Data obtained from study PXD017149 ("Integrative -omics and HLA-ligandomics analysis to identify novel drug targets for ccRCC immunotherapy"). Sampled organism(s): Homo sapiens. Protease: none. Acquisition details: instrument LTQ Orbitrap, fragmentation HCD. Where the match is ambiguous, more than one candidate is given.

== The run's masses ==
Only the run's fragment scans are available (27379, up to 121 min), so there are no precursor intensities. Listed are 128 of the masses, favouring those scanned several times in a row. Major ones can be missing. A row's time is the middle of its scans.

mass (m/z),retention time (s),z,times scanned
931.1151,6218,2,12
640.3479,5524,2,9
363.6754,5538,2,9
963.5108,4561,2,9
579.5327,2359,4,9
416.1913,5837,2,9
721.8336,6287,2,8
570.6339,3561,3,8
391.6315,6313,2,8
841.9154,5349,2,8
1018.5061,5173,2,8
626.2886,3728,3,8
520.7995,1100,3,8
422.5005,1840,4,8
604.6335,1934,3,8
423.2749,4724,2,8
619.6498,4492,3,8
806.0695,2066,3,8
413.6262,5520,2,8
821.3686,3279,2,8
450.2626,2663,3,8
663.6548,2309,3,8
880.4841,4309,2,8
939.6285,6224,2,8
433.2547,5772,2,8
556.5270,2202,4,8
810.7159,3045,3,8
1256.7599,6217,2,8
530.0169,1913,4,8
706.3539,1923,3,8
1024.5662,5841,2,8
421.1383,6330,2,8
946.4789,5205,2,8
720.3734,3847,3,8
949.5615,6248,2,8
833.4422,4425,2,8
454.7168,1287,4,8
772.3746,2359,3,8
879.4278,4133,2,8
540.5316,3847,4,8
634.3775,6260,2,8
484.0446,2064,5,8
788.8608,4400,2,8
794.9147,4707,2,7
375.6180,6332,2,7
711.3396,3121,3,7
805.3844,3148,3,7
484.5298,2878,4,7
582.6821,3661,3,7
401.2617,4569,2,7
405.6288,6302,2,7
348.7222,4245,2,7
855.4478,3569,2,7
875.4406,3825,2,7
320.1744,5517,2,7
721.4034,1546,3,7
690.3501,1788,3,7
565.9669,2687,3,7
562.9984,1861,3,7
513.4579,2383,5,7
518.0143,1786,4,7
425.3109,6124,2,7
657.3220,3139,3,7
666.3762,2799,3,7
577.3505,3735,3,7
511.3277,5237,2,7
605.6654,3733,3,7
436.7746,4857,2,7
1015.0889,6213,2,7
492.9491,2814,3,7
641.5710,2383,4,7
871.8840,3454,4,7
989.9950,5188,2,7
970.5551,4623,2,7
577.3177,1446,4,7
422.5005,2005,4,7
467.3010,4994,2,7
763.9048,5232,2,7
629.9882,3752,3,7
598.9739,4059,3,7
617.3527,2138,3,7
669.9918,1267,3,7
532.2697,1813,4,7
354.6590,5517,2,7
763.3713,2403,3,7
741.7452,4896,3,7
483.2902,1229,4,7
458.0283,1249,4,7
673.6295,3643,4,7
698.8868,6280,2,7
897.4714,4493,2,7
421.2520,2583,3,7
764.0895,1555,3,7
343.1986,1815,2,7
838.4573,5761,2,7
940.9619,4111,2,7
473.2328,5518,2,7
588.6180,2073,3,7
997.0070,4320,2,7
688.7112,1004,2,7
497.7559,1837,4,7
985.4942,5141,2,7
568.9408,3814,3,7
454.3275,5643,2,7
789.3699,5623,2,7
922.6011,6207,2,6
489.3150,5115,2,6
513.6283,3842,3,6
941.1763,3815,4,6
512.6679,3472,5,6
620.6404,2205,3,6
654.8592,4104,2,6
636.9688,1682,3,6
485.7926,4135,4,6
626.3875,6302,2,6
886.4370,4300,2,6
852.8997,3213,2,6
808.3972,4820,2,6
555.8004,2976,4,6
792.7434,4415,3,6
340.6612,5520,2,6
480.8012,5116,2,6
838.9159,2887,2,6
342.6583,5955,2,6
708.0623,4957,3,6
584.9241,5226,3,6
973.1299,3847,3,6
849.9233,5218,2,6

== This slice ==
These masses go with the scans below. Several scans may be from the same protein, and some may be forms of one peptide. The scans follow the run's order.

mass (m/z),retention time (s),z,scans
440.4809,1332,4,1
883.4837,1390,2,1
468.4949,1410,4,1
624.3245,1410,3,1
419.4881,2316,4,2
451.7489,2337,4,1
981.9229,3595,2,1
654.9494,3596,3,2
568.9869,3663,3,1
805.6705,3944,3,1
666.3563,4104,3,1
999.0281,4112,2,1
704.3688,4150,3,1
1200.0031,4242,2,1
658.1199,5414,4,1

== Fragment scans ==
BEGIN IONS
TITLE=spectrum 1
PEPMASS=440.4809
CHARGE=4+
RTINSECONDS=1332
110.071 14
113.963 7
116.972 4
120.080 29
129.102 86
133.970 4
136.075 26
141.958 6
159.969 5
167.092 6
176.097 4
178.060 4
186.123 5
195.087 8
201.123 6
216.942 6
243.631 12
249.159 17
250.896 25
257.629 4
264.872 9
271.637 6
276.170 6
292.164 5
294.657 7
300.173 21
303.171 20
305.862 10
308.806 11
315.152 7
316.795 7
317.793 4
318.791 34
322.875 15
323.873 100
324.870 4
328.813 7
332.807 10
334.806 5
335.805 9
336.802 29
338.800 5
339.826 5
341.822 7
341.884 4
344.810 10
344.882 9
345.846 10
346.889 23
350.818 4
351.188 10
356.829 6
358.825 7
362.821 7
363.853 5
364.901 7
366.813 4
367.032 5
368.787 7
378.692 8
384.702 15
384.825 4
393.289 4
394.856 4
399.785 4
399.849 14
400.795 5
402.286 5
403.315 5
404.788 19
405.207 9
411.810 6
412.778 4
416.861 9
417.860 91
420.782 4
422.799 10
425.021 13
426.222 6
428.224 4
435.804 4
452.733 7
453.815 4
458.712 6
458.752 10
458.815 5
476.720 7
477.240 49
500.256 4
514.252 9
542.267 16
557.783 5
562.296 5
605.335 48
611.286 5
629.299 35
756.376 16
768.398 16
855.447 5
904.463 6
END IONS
Call: GHRYIEVFKSHRTE, confident, 99%
Matched peaks: 405.21 [y3] | 542.27 [y4] | 271.64 [y4^2] | 629.30 [y5] | 315.15 [y5^2] | 904.46 [y7] | 452.73 [y7^2] | 426.22 [y13^4] | 195.09 [b2] | 351.19 [b3] | 176.10 [b3^2] | 514.25 [b4] | 257.63 [b4^2] | 756.38 [b6] | 378.69 [b6^2] | 855.45 [b7] | 428.22 [b7^2] | 611.29 [y5-H2O] | 557.78 [y9-H2O^2] | 167.09 [a2] | 110.07 [imm(H)] | 120.08 [imm(F)] | 136.08 [imm(Y)]

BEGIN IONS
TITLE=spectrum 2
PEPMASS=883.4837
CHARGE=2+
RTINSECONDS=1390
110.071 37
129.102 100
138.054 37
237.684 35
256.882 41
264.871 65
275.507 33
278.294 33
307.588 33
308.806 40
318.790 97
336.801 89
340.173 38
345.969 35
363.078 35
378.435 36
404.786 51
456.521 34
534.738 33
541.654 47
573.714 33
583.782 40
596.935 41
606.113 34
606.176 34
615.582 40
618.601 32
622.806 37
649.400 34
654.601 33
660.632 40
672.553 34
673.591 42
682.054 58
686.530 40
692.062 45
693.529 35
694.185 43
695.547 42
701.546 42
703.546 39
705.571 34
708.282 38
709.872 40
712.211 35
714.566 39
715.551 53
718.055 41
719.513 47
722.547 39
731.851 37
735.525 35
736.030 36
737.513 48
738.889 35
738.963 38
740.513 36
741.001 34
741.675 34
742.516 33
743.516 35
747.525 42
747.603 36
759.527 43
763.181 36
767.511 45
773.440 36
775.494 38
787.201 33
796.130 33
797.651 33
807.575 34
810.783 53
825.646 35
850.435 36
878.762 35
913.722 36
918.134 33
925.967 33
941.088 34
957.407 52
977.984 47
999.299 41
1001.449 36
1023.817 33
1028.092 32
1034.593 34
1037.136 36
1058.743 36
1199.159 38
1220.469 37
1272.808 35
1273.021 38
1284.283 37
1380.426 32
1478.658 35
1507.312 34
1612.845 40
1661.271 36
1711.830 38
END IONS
Call: unassigned

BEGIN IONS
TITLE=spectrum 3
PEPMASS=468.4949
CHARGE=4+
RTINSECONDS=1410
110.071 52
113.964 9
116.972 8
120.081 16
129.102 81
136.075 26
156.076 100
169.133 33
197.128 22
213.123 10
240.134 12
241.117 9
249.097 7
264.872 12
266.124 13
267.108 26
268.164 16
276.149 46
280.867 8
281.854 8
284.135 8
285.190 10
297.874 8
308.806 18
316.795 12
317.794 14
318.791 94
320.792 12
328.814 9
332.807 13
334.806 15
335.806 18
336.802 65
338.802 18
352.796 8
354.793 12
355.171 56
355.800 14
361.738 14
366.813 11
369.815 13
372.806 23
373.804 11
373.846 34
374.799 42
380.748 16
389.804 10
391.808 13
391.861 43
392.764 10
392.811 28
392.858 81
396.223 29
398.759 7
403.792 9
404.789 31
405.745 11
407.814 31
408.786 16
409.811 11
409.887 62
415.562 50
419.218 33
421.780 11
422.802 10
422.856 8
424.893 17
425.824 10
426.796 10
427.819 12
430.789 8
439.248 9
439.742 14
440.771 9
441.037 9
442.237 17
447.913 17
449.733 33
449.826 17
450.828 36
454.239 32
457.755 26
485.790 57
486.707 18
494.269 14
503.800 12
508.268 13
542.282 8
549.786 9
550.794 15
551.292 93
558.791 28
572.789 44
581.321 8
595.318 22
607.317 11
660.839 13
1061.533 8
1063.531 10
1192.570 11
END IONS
Call: KEQTFREKAAMPVAQH, fairly confident, 90%
Matched peaks: 156.08 [y1] | 284.14 [y2] | 355.17 [y3] | 454.24 [y4] | 551.29 [y5] | 276.15 [y5^2] | 595.32 [b10^2] | 660.84 [b11^2] | 266.12 [y2-H2O] | 267.11 [y2-NH3] | 1063.53 [y10-H2O] | 240.13 [b2-H2O] | 241.12 [b2-NH3] | 550.79 [b9-H2O^2] | 268.16 [internal PVA] | 396.22 [internal PVAQ] | 110.07 [imm(H)] | 120.08 [imm(F)]

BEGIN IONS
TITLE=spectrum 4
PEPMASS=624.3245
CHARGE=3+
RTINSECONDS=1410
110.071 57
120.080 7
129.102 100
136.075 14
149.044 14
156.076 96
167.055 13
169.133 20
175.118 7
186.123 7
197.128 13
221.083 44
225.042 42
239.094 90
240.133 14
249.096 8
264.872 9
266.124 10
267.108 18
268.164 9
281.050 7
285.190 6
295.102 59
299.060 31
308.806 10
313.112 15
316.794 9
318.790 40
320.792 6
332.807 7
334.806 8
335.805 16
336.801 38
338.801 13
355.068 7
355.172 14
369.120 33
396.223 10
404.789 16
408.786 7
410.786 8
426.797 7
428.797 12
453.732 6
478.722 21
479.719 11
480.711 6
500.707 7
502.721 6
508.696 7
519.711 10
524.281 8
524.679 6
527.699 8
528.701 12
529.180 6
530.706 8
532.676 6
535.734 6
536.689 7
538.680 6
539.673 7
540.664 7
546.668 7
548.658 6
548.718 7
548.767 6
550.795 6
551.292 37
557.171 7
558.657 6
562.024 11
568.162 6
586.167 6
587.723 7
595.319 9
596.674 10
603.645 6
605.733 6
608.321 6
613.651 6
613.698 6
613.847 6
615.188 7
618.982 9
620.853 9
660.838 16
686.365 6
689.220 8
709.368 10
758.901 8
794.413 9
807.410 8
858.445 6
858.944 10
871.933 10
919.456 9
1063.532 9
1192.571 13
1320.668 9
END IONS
The same neutral mass as scan 3, in a different charge state and at about the same time. The peaks in common include that scan's b10^2, b11^2, y1, y3 and y5.
Call: KEQTFREKAAMPVAQH, confident, 99%
Matched peaks: 156.08 [y1] | 355.17 [y3] | 551.29 [y5] | 807.41 [y14^2] | 871.93 [y15^2] | 919.46 [b7] | 524.28 [b8^2] | 595.32 [b10^2] | 1320.67 [b11] | 660.84 [b11^2] | 709.37 [b12^2] | 758.90 [b13^2] | 794.41 [b14^2] | 858.45 [b15^2] | 266.12 [y2-H2O] | 267.11 [y2-NH3] | 1063.53 [y10-H2O] | 240.13 [b2-H2O] | 550.80 [b9-H2O^2] | 268.16 [internal PVA] | 396.22 [internal PVAQ] | 110.07 [imm(H)] | 120.08 [imm(F)] | 858.94 [b15^2 M+1]

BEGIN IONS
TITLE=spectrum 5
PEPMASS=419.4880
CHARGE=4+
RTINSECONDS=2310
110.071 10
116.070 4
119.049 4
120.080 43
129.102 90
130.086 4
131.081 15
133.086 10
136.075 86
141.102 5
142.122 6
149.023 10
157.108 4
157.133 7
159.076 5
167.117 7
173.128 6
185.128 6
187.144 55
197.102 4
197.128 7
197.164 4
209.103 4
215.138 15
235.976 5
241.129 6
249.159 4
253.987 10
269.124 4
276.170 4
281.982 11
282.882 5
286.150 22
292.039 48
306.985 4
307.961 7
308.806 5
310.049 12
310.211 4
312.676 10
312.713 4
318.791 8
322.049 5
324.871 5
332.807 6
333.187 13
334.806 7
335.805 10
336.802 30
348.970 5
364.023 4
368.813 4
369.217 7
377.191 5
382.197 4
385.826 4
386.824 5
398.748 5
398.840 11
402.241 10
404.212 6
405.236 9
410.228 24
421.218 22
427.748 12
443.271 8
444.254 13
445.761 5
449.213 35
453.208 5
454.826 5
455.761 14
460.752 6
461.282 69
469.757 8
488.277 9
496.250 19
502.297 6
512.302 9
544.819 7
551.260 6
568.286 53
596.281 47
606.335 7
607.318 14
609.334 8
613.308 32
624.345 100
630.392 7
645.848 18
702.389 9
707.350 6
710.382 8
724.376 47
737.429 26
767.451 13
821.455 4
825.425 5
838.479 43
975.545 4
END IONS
Call: REYFKITLYGRTK, confident, 99%
Matched peaks: 461.28 [y4] | 624.35 [y5] | 312.68 [y5^2] | 737.43 [y6] | 369.22 [y6^2] | 838.48 [y7] | 286.15 [b2] | 449.21 [b3] | 596.28 [b4] | 724.38 [b5] | 469.76 [b7^2] | 129.10 [y1-H2O] | 130.09 [y1-NH3] | 116.07 [y2-NH3^2] | 443.27 [y4-H2O] | 444.25 [y4-NH3] | 606.34 [y5-H2O] | 607.32 [y5-NH3] | 821.46 [y7-NH3] | 269.12 [b2-NH3] | 707.35 [b5-NH3] | 410.23 [b6-H2O^2] | 460.75 [b7-H2O^2] | 421.22 [a3] | 568.29 [a4] | 187.14 [internal IT-CO] | 197.13 [internal IT-H2O] | 215.14 [internal IT] | 276.17 [internal FK] | 377.19 [internal YGR] | 120.08 [imm(F)] | 136.08 [imm(Y)]

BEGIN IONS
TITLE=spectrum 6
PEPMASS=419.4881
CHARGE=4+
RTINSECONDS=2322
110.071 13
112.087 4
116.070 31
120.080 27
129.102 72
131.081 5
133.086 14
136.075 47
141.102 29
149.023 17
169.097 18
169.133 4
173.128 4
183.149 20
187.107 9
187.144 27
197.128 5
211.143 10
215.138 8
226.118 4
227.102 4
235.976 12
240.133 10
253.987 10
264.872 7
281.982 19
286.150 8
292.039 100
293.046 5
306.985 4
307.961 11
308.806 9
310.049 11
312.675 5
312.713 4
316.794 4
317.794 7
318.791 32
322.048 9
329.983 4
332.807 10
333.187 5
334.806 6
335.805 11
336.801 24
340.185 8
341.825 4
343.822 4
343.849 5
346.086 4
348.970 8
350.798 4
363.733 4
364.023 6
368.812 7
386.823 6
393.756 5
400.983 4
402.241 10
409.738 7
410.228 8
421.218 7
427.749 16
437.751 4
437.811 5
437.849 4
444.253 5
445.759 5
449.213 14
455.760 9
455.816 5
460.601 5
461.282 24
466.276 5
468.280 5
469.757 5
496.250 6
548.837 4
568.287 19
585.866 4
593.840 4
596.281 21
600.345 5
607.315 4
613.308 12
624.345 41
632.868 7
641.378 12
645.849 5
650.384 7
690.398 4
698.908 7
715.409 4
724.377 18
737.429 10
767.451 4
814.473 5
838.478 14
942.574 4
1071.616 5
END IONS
Same precursor as scan 5 and at about the same time. Recurring here: that scan's b4, b5, b7^2, y4, y5, y5^2, y6 and y7.
Call: REYFKITLYGRTK, confident, 99%
Matched peaks: 461.28 [y4] | 624.35 [y5] | 312.68 [y5^2] | 737.43 [y6] | 838.48 [y7] | 286.15 [b2] | 449.21 [b3] | 596.28 [b4] | 724.38 [b5] | 469.76 [b7^2] | 129.10 [y1-H2O] | 116.07 [y2-NH3^2] | 444.25 [y4-NH3] | 607.32 [y5-NH3] | 410.23 [b6-H2O^2] | 421.22 [a3] | 568.29 [a4] | 112.09 [imm(R-NH3)] | 120.08 [imm(F)] | 136.08 [imm(Y)]

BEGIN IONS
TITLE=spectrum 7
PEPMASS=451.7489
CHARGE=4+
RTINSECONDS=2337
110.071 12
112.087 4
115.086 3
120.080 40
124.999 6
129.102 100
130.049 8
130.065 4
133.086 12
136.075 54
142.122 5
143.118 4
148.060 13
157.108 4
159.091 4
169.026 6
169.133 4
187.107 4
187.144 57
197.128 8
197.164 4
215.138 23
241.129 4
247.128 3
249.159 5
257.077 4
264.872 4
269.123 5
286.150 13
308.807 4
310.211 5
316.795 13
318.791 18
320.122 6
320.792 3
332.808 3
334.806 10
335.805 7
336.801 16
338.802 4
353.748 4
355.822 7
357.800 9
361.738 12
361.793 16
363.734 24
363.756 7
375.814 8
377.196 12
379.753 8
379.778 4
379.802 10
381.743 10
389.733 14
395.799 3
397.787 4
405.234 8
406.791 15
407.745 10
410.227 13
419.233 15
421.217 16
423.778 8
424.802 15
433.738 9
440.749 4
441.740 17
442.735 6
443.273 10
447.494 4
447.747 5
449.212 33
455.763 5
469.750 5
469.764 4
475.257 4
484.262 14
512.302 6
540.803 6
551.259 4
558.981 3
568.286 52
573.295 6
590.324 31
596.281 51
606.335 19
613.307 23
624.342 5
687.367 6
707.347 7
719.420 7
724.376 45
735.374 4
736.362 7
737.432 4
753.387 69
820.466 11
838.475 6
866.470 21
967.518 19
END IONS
Compared with scan 6, the neutral mass is about 129.04 Da heavier. The peaks in common include scan 6's b2, b3, b4 and b5. Moved by the same mass: that scan's y4 to 590.32 (y5 here), y5 to 753.39 (y6 here), y6 to 866.47 (y7 here), y7 to 967.52 (y8 here).
Call: REYFKITLYGRTKE, confident, 99%
Matched peaks: 148.06 [y1] | 590.32 [y5] | 753.39 [y6] | 866.47 [y7] | 433.74 [y7^2] | 967.52 [y8] | 484.26 [y8^2] | 540.80 [y9^2] | 286.15 [b2] | 449.21 [b3] | 596.28 [b4] | 724.38 [b5] | 419.23 [b6^2] | 130.05 [y1-H2O] | 573.30 [y5-NH3] | 735.37 [y6-H2O] | 736.36 [y6-NH3] | 475.26 [y8-H2O^2] | 269.12 [b2-NH3] | 707.35 [b5-NH3] | 410.23 [b6-H2O^2] | 421.22 [a3] | 568.29 [a4] | 447.49 [p-NH3^4] | 187.14 [internal IT-CO] | 197.13 [internal IT-H2O] | 215.14 [internal IT] | 443.27 [internal GRTK] | 112.09 [imm(R-NH3)] | 120.08 [imm(F)] | 136.08 [imm(Y)] | 447.75 [p-NH3^4 M+1]

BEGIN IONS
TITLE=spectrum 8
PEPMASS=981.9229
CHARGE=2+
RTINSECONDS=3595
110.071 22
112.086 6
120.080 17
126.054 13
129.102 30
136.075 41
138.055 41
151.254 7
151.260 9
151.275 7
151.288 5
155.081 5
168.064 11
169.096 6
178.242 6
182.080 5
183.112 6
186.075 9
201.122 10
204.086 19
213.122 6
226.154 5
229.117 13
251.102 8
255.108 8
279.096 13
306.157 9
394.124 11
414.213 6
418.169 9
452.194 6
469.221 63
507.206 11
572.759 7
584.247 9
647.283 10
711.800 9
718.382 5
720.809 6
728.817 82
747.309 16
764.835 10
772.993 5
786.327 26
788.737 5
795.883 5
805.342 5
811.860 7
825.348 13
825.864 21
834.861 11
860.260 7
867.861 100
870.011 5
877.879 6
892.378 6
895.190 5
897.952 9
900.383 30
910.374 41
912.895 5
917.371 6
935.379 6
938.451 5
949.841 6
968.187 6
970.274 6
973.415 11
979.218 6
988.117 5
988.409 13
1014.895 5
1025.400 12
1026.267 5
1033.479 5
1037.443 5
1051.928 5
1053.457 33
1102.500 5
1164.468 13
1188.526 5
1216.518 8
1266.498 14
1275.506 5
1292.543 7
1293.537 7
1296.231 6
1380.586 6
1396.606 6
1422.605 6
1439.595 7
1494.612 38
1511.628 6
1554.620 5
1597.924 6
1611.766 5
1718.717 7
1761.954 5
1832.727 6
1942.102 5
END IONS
Call: LDYDFQRDYYDRMY, confident, 99%
Matched peaks: 182.08 [y1] | 469.22 [y3] | 584.25 [y4] | 747.31 [y5] | 910.37 [y6] | 1025.40 [y7] | 728.82 [y10^2] | 786.33 [y11^2] | 867.86 [y12^2] | 229.12 [b2] | 507.21 [b4] | 1053.46 [b8] | 1216.52 [b9] | 1494.61 [b11] | 825.86 [b12^2] | 452.19 [y3-NH3] | 1164.47 [y8-NH3] | 1292.54 [y9-NH3] | 1439.60 [y10-NH3] | 1554.62 [y11-NH3] | 1832.73 [y13-NH3] | 201.12 [a2] | 1188.53 [a9] | 251.10 [internal DY-CO] | 279.10 [internal DY] | 394.12 [internal DYD] | 112.09 [imm(R-NH3)] | 120.08 [imm(F)] | 136.08 [imm(Y)] | 1293.54 [y9-NH3 M+1]

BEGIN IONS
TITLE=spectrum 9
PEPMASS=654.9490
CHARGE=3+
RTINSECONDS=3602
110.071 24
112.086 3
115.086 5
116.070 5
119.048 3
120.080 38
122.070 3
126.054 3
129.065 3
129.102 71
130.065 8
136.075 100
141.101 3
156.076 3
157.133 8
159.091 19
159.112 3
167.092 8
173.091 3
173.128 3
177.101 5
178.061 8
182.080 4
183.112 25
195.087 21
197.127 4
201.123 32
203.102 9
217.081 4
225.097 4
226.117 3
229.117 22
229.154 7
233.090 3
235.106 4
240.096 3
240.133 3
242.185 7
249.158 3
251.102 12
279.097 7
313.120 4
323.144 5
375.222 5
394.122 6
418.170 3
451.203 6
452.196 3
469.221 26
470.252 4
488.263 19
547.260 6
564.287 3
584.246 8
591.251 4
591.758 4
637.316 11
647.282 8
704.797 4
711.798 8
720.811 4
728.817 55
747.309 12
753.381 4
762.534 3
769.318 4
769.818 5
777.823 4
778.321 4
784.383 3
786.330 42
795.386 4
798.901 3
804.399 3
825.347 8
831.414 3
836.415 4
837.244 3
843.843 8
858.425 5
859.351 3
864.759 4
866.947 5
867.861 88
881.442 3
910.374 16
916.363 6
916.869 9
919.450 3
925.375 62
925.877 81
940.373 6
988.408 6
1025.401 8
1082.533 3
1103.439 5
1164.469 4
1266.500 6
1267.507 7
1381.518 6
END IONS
The same neutral mass as scan 8, at another charge and at about the same time. Shared peaks include that scan's y3, y4, y5, y6, y7, y10^2, y11^2 and y12^2.
Call: LDYDFQRDYYDRMY, confident, 99%
Matched peaks: 182.08 [y1] | 313.12 [y2] | 469.22 [y3] | 584.25 [y4] | 747.31 [y5] | 910.37 [y6] | 1025.40 [y7] | 591.25 [y8^2] | 728.82 [y10^2] | 786.33 [y11^2] | 867.86 [y12^2] | 925.38 [y13^2] | 229.12 [b2] | 452.20 [y3-NH3] | 1164.47 [y8-NH3] | 777.82 [y11-NH3^2] | 859.35 [y12-NH3^2] | 916.36 [y13-H2O^2] | 916.87 [y13-NH3^2] | 201.12 [a2] | 251.10 [internal DY-CO] | 279.10 [internal DY] | 394.12 [internal DYD] | 547.26 [internal DFQR] | 112.09 [imm(R-NH3)] | 120.08 [imm(F)] | 136.08 [imm(Y)] | 591.76 [y8^2 M+1] | 778.32 [y11-NH3^2 M+1] | 925.88 [y13^2 M+1]

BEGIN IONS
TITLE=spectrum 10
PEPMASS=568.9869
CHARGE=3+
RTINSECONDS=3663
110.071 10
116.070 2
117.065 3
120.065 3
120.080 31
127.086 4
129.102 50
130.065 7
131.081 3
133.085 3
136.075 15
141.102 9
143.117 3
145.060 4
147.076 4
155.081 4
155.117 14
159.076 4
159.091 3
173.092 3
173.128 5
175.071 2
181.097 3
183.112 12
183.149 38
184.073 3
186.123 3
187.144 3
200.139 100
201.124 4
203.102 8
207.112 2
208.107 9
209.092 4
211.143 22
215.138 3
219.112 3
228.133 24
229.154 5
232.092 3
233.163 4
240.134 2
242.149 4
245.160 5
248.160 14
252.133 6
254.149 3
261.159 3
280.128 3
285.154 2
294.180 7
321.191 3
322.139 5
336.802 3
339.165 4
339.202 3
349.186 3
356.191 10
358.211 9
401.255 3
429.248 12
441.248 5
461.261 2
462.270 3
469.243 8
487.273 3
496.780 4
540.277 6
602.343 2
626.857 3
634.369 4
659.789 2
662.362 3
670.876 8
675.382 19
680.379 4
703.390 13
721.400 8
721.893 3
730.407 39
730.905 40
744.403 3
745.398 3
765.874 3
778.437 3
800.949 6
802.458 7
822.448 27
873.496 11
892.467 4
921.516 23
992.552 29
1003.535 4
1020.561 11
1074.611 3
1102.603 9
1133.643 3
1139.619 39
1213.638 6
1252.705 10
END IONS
Call: NIQPIFAVTSRMVKT, confident, 99%
Matched peaks: 120.07 [y1] | 248.16 [y2] | 634.37 [y5] | 721.40 [y6] | 822.45 [y7] | 921.52 [y8] | 461.26 [y8^2] | 992.55 [y9] | 496.78 [y9^2] | 1139.62 [y10] | 1252.71 [y11] | 626.86 [y11^2] | 675.38 [y12^2] | 228.13 [b2] | 356.19 [b3] | 116.07 [y2-NH3^2] | 703.39 [y6-H2O] | 730.41 [y13-H2O^2] | 730.91 [y13-NH3^2] | 339.17 [b3-NH3] | 200.14 [a2] | 173.13 [internal VT-CO] | 183.11 [internal VT-H2O] | 183.15 [internal PI-CO] | 201.12 [internal VT] | 211.14 [internal PI] | 219.11 [internal FA] | 233.16 [internal IF-CO] | 242.15 [internal IQ] | 261.16 [internal IF] | 339.20 [internal IQP] | 358.21 [internal PIF] | 429.25 [internal PIFA] | 120.08 [imm(F)]

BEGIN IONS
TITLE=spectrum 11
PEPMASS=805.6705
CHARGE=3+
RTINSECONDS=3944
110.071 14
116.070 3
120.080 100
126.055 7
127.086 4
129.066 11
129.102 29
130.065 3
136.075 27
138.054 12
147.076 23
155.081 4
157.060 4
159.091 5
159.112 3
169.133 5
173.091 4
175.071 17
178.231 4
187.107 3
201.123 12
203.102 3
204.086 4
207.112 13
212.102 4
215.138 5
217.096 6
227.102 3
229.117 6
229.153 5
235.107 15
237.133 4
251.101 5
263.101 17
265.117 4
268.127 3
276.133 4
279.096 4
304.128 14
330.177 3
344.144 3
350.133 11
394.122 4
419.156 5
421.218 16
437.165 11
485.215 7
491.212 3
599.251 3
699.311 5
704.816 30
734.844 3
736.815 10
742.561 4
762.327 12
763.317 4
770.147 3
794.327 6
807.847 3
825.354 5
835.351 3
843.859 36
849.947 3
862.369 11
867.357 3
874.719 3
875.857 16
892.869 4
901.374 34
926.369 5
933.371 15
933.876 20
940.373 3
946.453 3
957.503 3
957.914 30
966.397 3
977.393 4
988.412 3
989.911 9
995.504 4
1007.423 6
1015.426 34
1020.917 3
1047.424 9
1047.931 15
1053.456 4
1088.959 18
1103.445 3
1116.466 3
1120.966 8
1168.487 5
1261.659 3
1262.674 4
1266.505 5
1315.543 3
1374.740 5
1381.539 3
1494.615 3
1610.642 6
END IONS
Call: SSFDLDYDFQRDYYDRM(ox)Y, confident, 99%
Matched peaks: 485.22 [y3] | 926.37 [y6] | 599.25 [y8^2] | 736.82 [y10^2] | 794.33 [y11^2] | 875.86 [y12^2] | 933.37 [y13^2] | 989.91 [y14^2] | 1047.42 [y15^2] | 1120.97 [y16^2] | 175.07 [b2] | 437.17 [b4] | 265.12 [y2-CH4SO] | 421.22 [y3-CH4SO] | 699.31 [y5-CH4SO] | 862.37 [y6-CH4SO] | 977.39 [y7-CH4SO] | 704.82 [y10-CH4SO^2] | 762.33 [y11-CH4SO^2] | 843.86 [y12-CH4SO^2] | 901.37 [y13-CH4SO^2] | 957.91 [y14-CH4SO^2] | 1015.43 [y15-CH4SO^2] | 1088.96 [y16-CH4SO^2] | 157.06 [b2-H2O] | 304.13 [b3-H2O] | 419.16 [b4-H2O] | 147.08 [a2] | 344.14 [internal DLD] | 350.13 [internal SFD] | 394.12 [internal DYD] | 491.21 [internal FDLD] | 120.08 [imm(F)] | 136.08 [imm(Y)] | 933.88 [y13^2 M+1] | 1047.93 [y15^2 M+1]

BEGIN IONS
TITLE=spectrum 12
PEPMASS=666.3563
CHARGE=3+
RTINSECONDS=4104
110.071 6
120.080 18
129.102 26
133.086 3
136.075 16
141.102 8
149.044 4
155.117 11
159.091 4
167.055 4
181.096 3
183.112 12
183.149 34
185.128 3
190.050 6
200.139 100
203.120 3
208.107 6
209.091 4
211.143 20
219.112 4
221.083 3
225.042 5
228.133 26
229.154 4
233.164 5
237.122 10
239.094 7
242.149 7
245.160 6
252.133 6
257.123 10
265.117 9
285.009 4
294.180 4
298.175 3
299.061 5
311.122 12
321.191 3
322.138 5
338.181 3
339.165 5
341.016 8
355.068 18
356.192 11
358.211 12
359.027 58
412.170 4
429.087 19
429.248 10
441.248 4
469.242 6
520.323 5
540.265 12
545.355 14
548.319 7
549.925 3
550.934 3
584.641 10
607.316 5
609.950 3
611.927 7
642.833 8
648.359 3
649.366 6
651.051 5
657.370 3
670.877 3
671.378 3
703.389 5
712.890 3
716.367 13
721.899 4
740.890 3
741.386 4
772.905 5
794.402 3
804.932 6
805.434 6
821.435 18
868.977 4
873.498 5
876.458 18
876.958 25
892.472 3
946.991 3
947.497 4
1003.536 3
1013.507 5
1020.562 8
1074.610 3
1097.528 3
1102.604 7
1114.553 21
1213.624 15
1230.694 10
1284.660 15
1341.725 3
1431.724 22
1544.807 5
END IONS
Against scan 10, the neutral mass is about 292.11 Da heavier. The peaks in common include that scan's b2 and b3. Shifted by that mass: that scan's y1 to 412.17 (y3 here), y2 to 540.27 (y4 here), y6 to 1013.51 (y8 here), y7 to 1114.55 (y9 here), y8 to 1213.62 (y10 here).
Call: NIQPIFAVTSRMVKTYE, confident, 99%
Matched peaks: 311.12 [y2] | 412.17 [y3] | 540.27 [y4] | 1013.51 [y8] | 1114.55 [y9] | 1213.62 [y10] | 607.32 [y10^2] | 1284.66 [y11] | 642.83 [y11^2] | 1431.72 [y12] | 716.37 [y12^2] | 1544.81 [y13] | 772.91 [y13^2] | 821.44 [y14^2] | 228.13 [b2] | 356.19 [b3] | 1097.53 [y9-NH3] | 876.46 [y15-H2O^2] | 876.96 [y15-NH3^2] | 338.18 [b3-H2O] | 339.17 [b3-NH3] | 548.32 [b5-H2O] | 200.14 [a2] | 183.15 [internal PI-CO] | 211.14 [internal PI] | 219.11 [internal FA] | 237.12 [internal TY-CO] | 242.15 [internal IQ] | 265.12 [internal TY] | 358.21 [internal PIF] | 429.25 [internal PIFA] | 120.08 [imm(F)] | 136.08 [imm(Y)]

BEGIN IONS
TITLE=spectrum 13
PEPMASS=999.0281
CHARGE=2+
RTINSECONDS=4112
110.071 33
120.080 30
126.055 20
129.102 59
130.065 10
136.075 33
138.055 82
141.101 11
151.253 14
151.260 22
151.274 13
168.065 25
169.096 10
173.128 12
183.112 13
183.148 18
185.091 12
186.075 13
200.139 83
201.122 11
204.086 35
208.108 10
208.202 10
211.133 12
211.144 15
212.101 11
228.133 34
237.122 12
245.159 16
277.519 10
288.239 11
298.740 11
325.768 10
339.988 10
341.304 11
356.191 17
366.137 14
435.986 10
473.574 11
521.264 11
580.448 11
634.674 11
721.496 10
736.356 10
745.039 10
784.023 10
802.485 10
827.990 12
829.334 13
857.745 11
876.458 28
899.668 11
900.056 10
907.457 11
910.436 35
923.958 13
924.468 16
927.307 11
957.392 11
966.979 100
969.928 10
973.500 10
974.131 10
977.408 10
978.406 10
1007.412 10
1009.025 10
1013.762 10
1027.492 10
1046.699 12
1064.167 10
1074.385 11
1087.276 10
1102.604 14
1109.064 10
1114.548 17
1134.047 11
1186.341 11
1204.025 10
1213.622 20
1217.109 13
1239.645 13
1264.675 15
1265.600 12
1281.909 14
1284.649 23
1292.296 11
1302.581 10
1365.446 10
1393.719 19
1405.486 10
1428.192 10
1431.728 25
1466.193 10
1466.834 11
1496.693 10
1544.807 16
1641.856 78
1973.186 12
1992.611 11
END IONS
Same neutral mass as scan 12, at another charge and at about the same time. The peaks in common include scan 12's b2, b3, y9, y10, y11, y12 and y13.
Call: NIQPIFAVTSRMVKTYE, fairly confident, 90%
Matched peaks: 1114.55 [y9] | 1213.62 [y10] | 1284.65 [y11] | 1431.73 [y12] | 1544.81 [y13] | 1641.86 [y14] | 228.13 [b2] | 356.19 [b3] | 876.46 [y15-H2O^2] | 200.14 [a2] | 120.08 [imm(F)] | 136.08 [imm(Y)]

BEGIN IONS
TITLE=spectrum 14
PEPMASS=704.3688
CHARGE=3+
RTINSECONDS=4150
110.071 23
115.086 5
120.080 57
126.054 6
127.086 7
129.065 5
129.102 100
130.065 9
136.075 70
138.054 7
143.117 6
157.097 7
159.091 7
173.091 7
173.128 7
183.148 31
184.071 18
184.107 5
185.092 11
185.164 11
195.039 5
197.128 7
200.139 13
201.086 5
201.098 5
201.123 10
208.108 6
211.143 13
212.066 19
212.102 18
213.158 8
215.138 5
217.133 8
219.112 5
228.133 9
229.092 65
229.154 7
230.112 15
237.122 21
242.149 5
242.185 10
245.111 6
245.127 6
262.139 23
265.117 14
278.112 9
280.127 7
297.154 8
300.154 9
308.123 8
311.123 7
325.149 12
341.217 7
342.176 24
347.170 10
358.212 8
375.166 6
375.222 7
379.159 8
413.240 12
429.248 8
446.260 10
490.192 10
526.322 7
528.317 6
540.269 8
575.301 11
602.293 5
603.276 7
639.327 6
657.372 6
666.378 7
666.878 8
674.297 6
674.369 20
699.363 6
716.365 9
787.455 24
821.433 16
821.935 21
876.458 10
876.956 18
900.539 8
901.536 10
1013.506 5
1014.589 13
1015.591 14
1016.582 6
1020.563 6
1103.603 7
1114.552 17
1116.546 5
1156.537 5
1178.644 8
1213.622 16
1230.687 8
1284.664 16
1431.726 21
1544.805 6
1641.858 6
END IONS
Compared with scan 12, this peptide measures about 114.04 Da heavier. Shared peaks include that scan's y8, y9, y10, y11, y12, y12^2, y13 and y14^2. Moved by the same mass: scan 12's b2 to 342.18 (b3 here).
Call: NNIQPIFAVTSRMVKTYE, confident, 99%
Matched peaks: 311.12 [y2] | 540.27 [y4] | 639.33 [y5] | 1013.51 [y8] | 1114.55 [y9] | 1213.62 [y10] | 1284.66 [y11] | 1431.73 [y12] | 716.37 [y12^2] | 1544.81 [y13] | 1641.86 [y14] | 821.43 [y14^2] | 229.09 [b2] | 342.18 [b3] | 876.46 [y15-H2O^2] | 876.96 [y15-NH3^2] | 212.07 [b2-NH3] | 325.15 [b3-NH3] | 201.10 [a2] | 358.21 [internal PIF] | 429.25 [internal PIFA] | 528.32 [internal PIFAV] | 120.08 [imm(F)] | 136.08 [imm(Y)] | 821.94 [y14^2 M+1]

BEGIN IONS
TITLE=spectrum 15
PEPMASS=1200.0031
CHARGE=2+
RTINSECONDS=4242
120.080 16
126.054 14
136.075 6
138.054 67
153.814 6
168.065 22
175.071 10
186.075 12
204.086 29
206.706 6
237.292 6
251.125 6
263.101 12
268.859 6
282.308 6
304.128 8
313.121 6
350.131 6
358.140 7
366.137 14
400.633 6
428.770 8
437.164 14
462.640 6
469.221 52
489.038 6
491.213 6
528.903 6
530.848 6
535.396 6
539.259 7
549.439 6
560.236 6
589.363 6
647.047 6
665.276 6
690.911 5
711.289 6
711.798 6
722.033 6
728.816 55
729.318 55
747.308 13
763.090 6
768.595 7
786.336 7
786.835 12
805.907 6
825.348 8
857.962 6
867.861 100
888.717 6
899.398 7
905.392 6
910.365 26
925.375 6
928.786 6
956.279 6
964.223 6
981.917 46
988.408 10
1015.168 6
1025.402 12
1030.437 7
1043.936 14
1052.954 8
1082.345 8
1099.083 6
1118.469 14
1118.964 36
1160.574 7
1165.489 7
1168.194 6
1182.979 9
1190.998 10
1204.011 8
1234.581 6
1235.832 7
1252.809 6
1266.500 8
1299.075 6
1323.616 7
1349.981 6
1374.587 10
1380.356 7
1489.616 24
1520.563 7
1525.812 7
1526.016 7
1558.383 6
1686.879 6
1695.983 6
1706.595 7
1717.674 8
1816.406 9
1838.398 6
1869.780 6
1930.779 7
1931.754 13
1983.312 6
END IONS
Relative to scan 11, the neutral mass is about 16.00 Da lighter. The peaks in common include scan 11's b2 and b4. Shifted by that mass, divided by the ion's charge: scan 11's y3 to 469.22, y6 to 910.37, y10^2 to 728.82, y11^2 to 786.34, y12^2 to 867.86.
Call: SSFDLDYDFQRDYYDRMY, confident, 99%
Matched peaks: 313.12 [y2] | 469.22 [y3] | 747.31 [y5] | 910.37 [y6] | 1025.40 [y7] | 728.82 [y10^2] | 786.34 [y11^2] | 867.86 [y12^2] | 925.38 [y13^2] | 981.92 [y14^2] | 175.07 [b2] | 437.16 [b4] | 665.28 [b6] | 1374.59 [b11] | 1489.62 [b12] | 1930.78 [b15] | 1043.94 [b16^2] | 1717.67 [y12-NH3] | 1030.44 [y15-H2O^2] | 304.13 [b3-H2O] | 1191.00 [p-H2O^2] | 350.13 [internal SFD] | 491.21 [internal FDLD] | 120.08 [imm(F)] | 136.08 [imm(Y)] | 729.32 [y10^2 M+1] | 786.84 [y11^2 M+1]

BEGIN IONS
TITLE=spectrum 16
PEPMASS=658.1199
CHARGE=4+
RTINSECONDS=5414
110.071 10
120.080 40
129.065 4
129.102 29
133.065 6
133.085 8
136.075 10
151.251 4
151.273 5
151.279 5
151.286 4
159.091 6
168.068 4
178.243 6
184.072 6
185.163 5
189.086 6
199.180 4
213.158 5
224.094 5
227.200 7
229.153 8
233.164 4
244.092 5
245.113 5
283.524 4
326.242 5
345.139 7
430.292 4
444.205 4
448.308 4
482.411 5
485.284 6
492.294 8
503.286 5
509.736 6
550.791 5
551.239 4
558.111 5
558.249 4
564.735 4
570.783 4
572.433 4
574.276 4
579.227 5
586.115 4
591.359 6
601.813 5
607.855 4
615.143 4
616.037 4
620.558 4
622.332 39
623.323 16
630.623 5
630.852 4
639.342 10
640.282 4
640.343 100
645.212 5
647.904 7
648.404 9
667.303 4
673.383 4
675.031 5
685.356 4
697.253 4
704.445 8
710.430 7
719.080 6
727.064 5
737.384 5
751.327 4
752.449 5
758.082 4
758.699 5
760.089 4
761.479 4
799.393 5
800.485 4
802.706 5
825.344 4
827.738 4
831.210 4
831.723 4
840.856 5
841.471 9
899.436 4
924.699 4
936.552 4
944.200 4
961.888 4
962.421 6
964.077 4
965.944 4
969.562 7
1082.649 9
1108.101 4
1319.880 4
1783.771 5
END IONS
Call: TDGAVNFQEFLILVIKMGVAAHKK, fairly confident, 90%
Matched peaks: 710.43 [y7] | 841.47 [y8] | 969.56 [y9] | 485.28 [y9^2] | 1082.65 [y10] | 591.36 [y11^2] | 647.90 [y12^2] | 704.45 [y13^2] | 345.14 [b4] | 444.21 [b5] | 558.25 [b6] | 962.42 [b9] | 129.10 [y1-H2O] | 189.09 [a2] | 110.07 [imm(H)] | 120.08 [imm(F)] | 648.40 [y12^2 M+1]

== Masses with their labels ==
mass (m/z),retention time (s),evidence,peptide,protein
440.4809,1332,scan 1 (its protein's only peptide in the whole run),GHRYIEVFKSHRTE,HNRNPF (rests on one peptide)
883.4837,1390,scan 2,unknown,-
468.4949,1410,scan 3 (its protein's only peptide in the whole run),KEQTFREKAAMPVAQH,ILVBL (rests on one peptide)
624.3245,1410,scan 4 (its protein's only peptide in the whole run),KEQTFREKAAMPVAQH,ILVBL (rests on one peptide)
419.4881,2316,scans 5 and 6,REYFKITLYGRTK,LCN2
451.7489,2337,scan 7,REYFKITLYGRTKE,LCN2
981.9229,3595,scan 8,LDYDFQRDYYDRMY,HNRNPC
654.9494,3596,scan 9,LDYDFQRDYYDRMY,HNRNPC
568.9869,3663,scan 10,NIQPIFAVTSRMVKT,ITGB2
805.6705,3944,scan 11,SSFDLDYDFQRDYYDRM(ox)Y,HNRNPC
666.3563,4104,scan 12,NIQPIFAVTSRMVKTYE,ITGB2
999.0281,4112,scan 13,NIQPIFAVTSRMVKTYE,ITGB2
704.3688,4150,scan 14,NNIQPIFAVTSRMVKTYE,ITGB2
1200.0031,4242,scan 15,SSFDLDYDFQRDYYDRMY,HNRNPC
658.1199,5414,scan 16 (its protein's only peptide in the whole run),TDGAVNFQEFLILVIKMGVAAHKK,S100A8 (rests on one peptide)

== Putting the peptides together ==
- Scans 5, 6 and 7: 2 peptides of Neutrophil gelatinase-associated lipocalin (LCN2, P80188). These scans cover residues 150-163 of its 198 residues.
- Scans 8, 9, 11 and 15: 2 peptides of Heterogeneous nuclear ribonucleoproteins C1/C2 (HNRNPC, P07910). These scans cover residues 120-137 of its 306 residues.
- Scans 10, 12, 13 and 14: 3 peptides of Integrin beta-2 (ITGB2, P05107). These scans cover residues 314-331 of its 769 residues.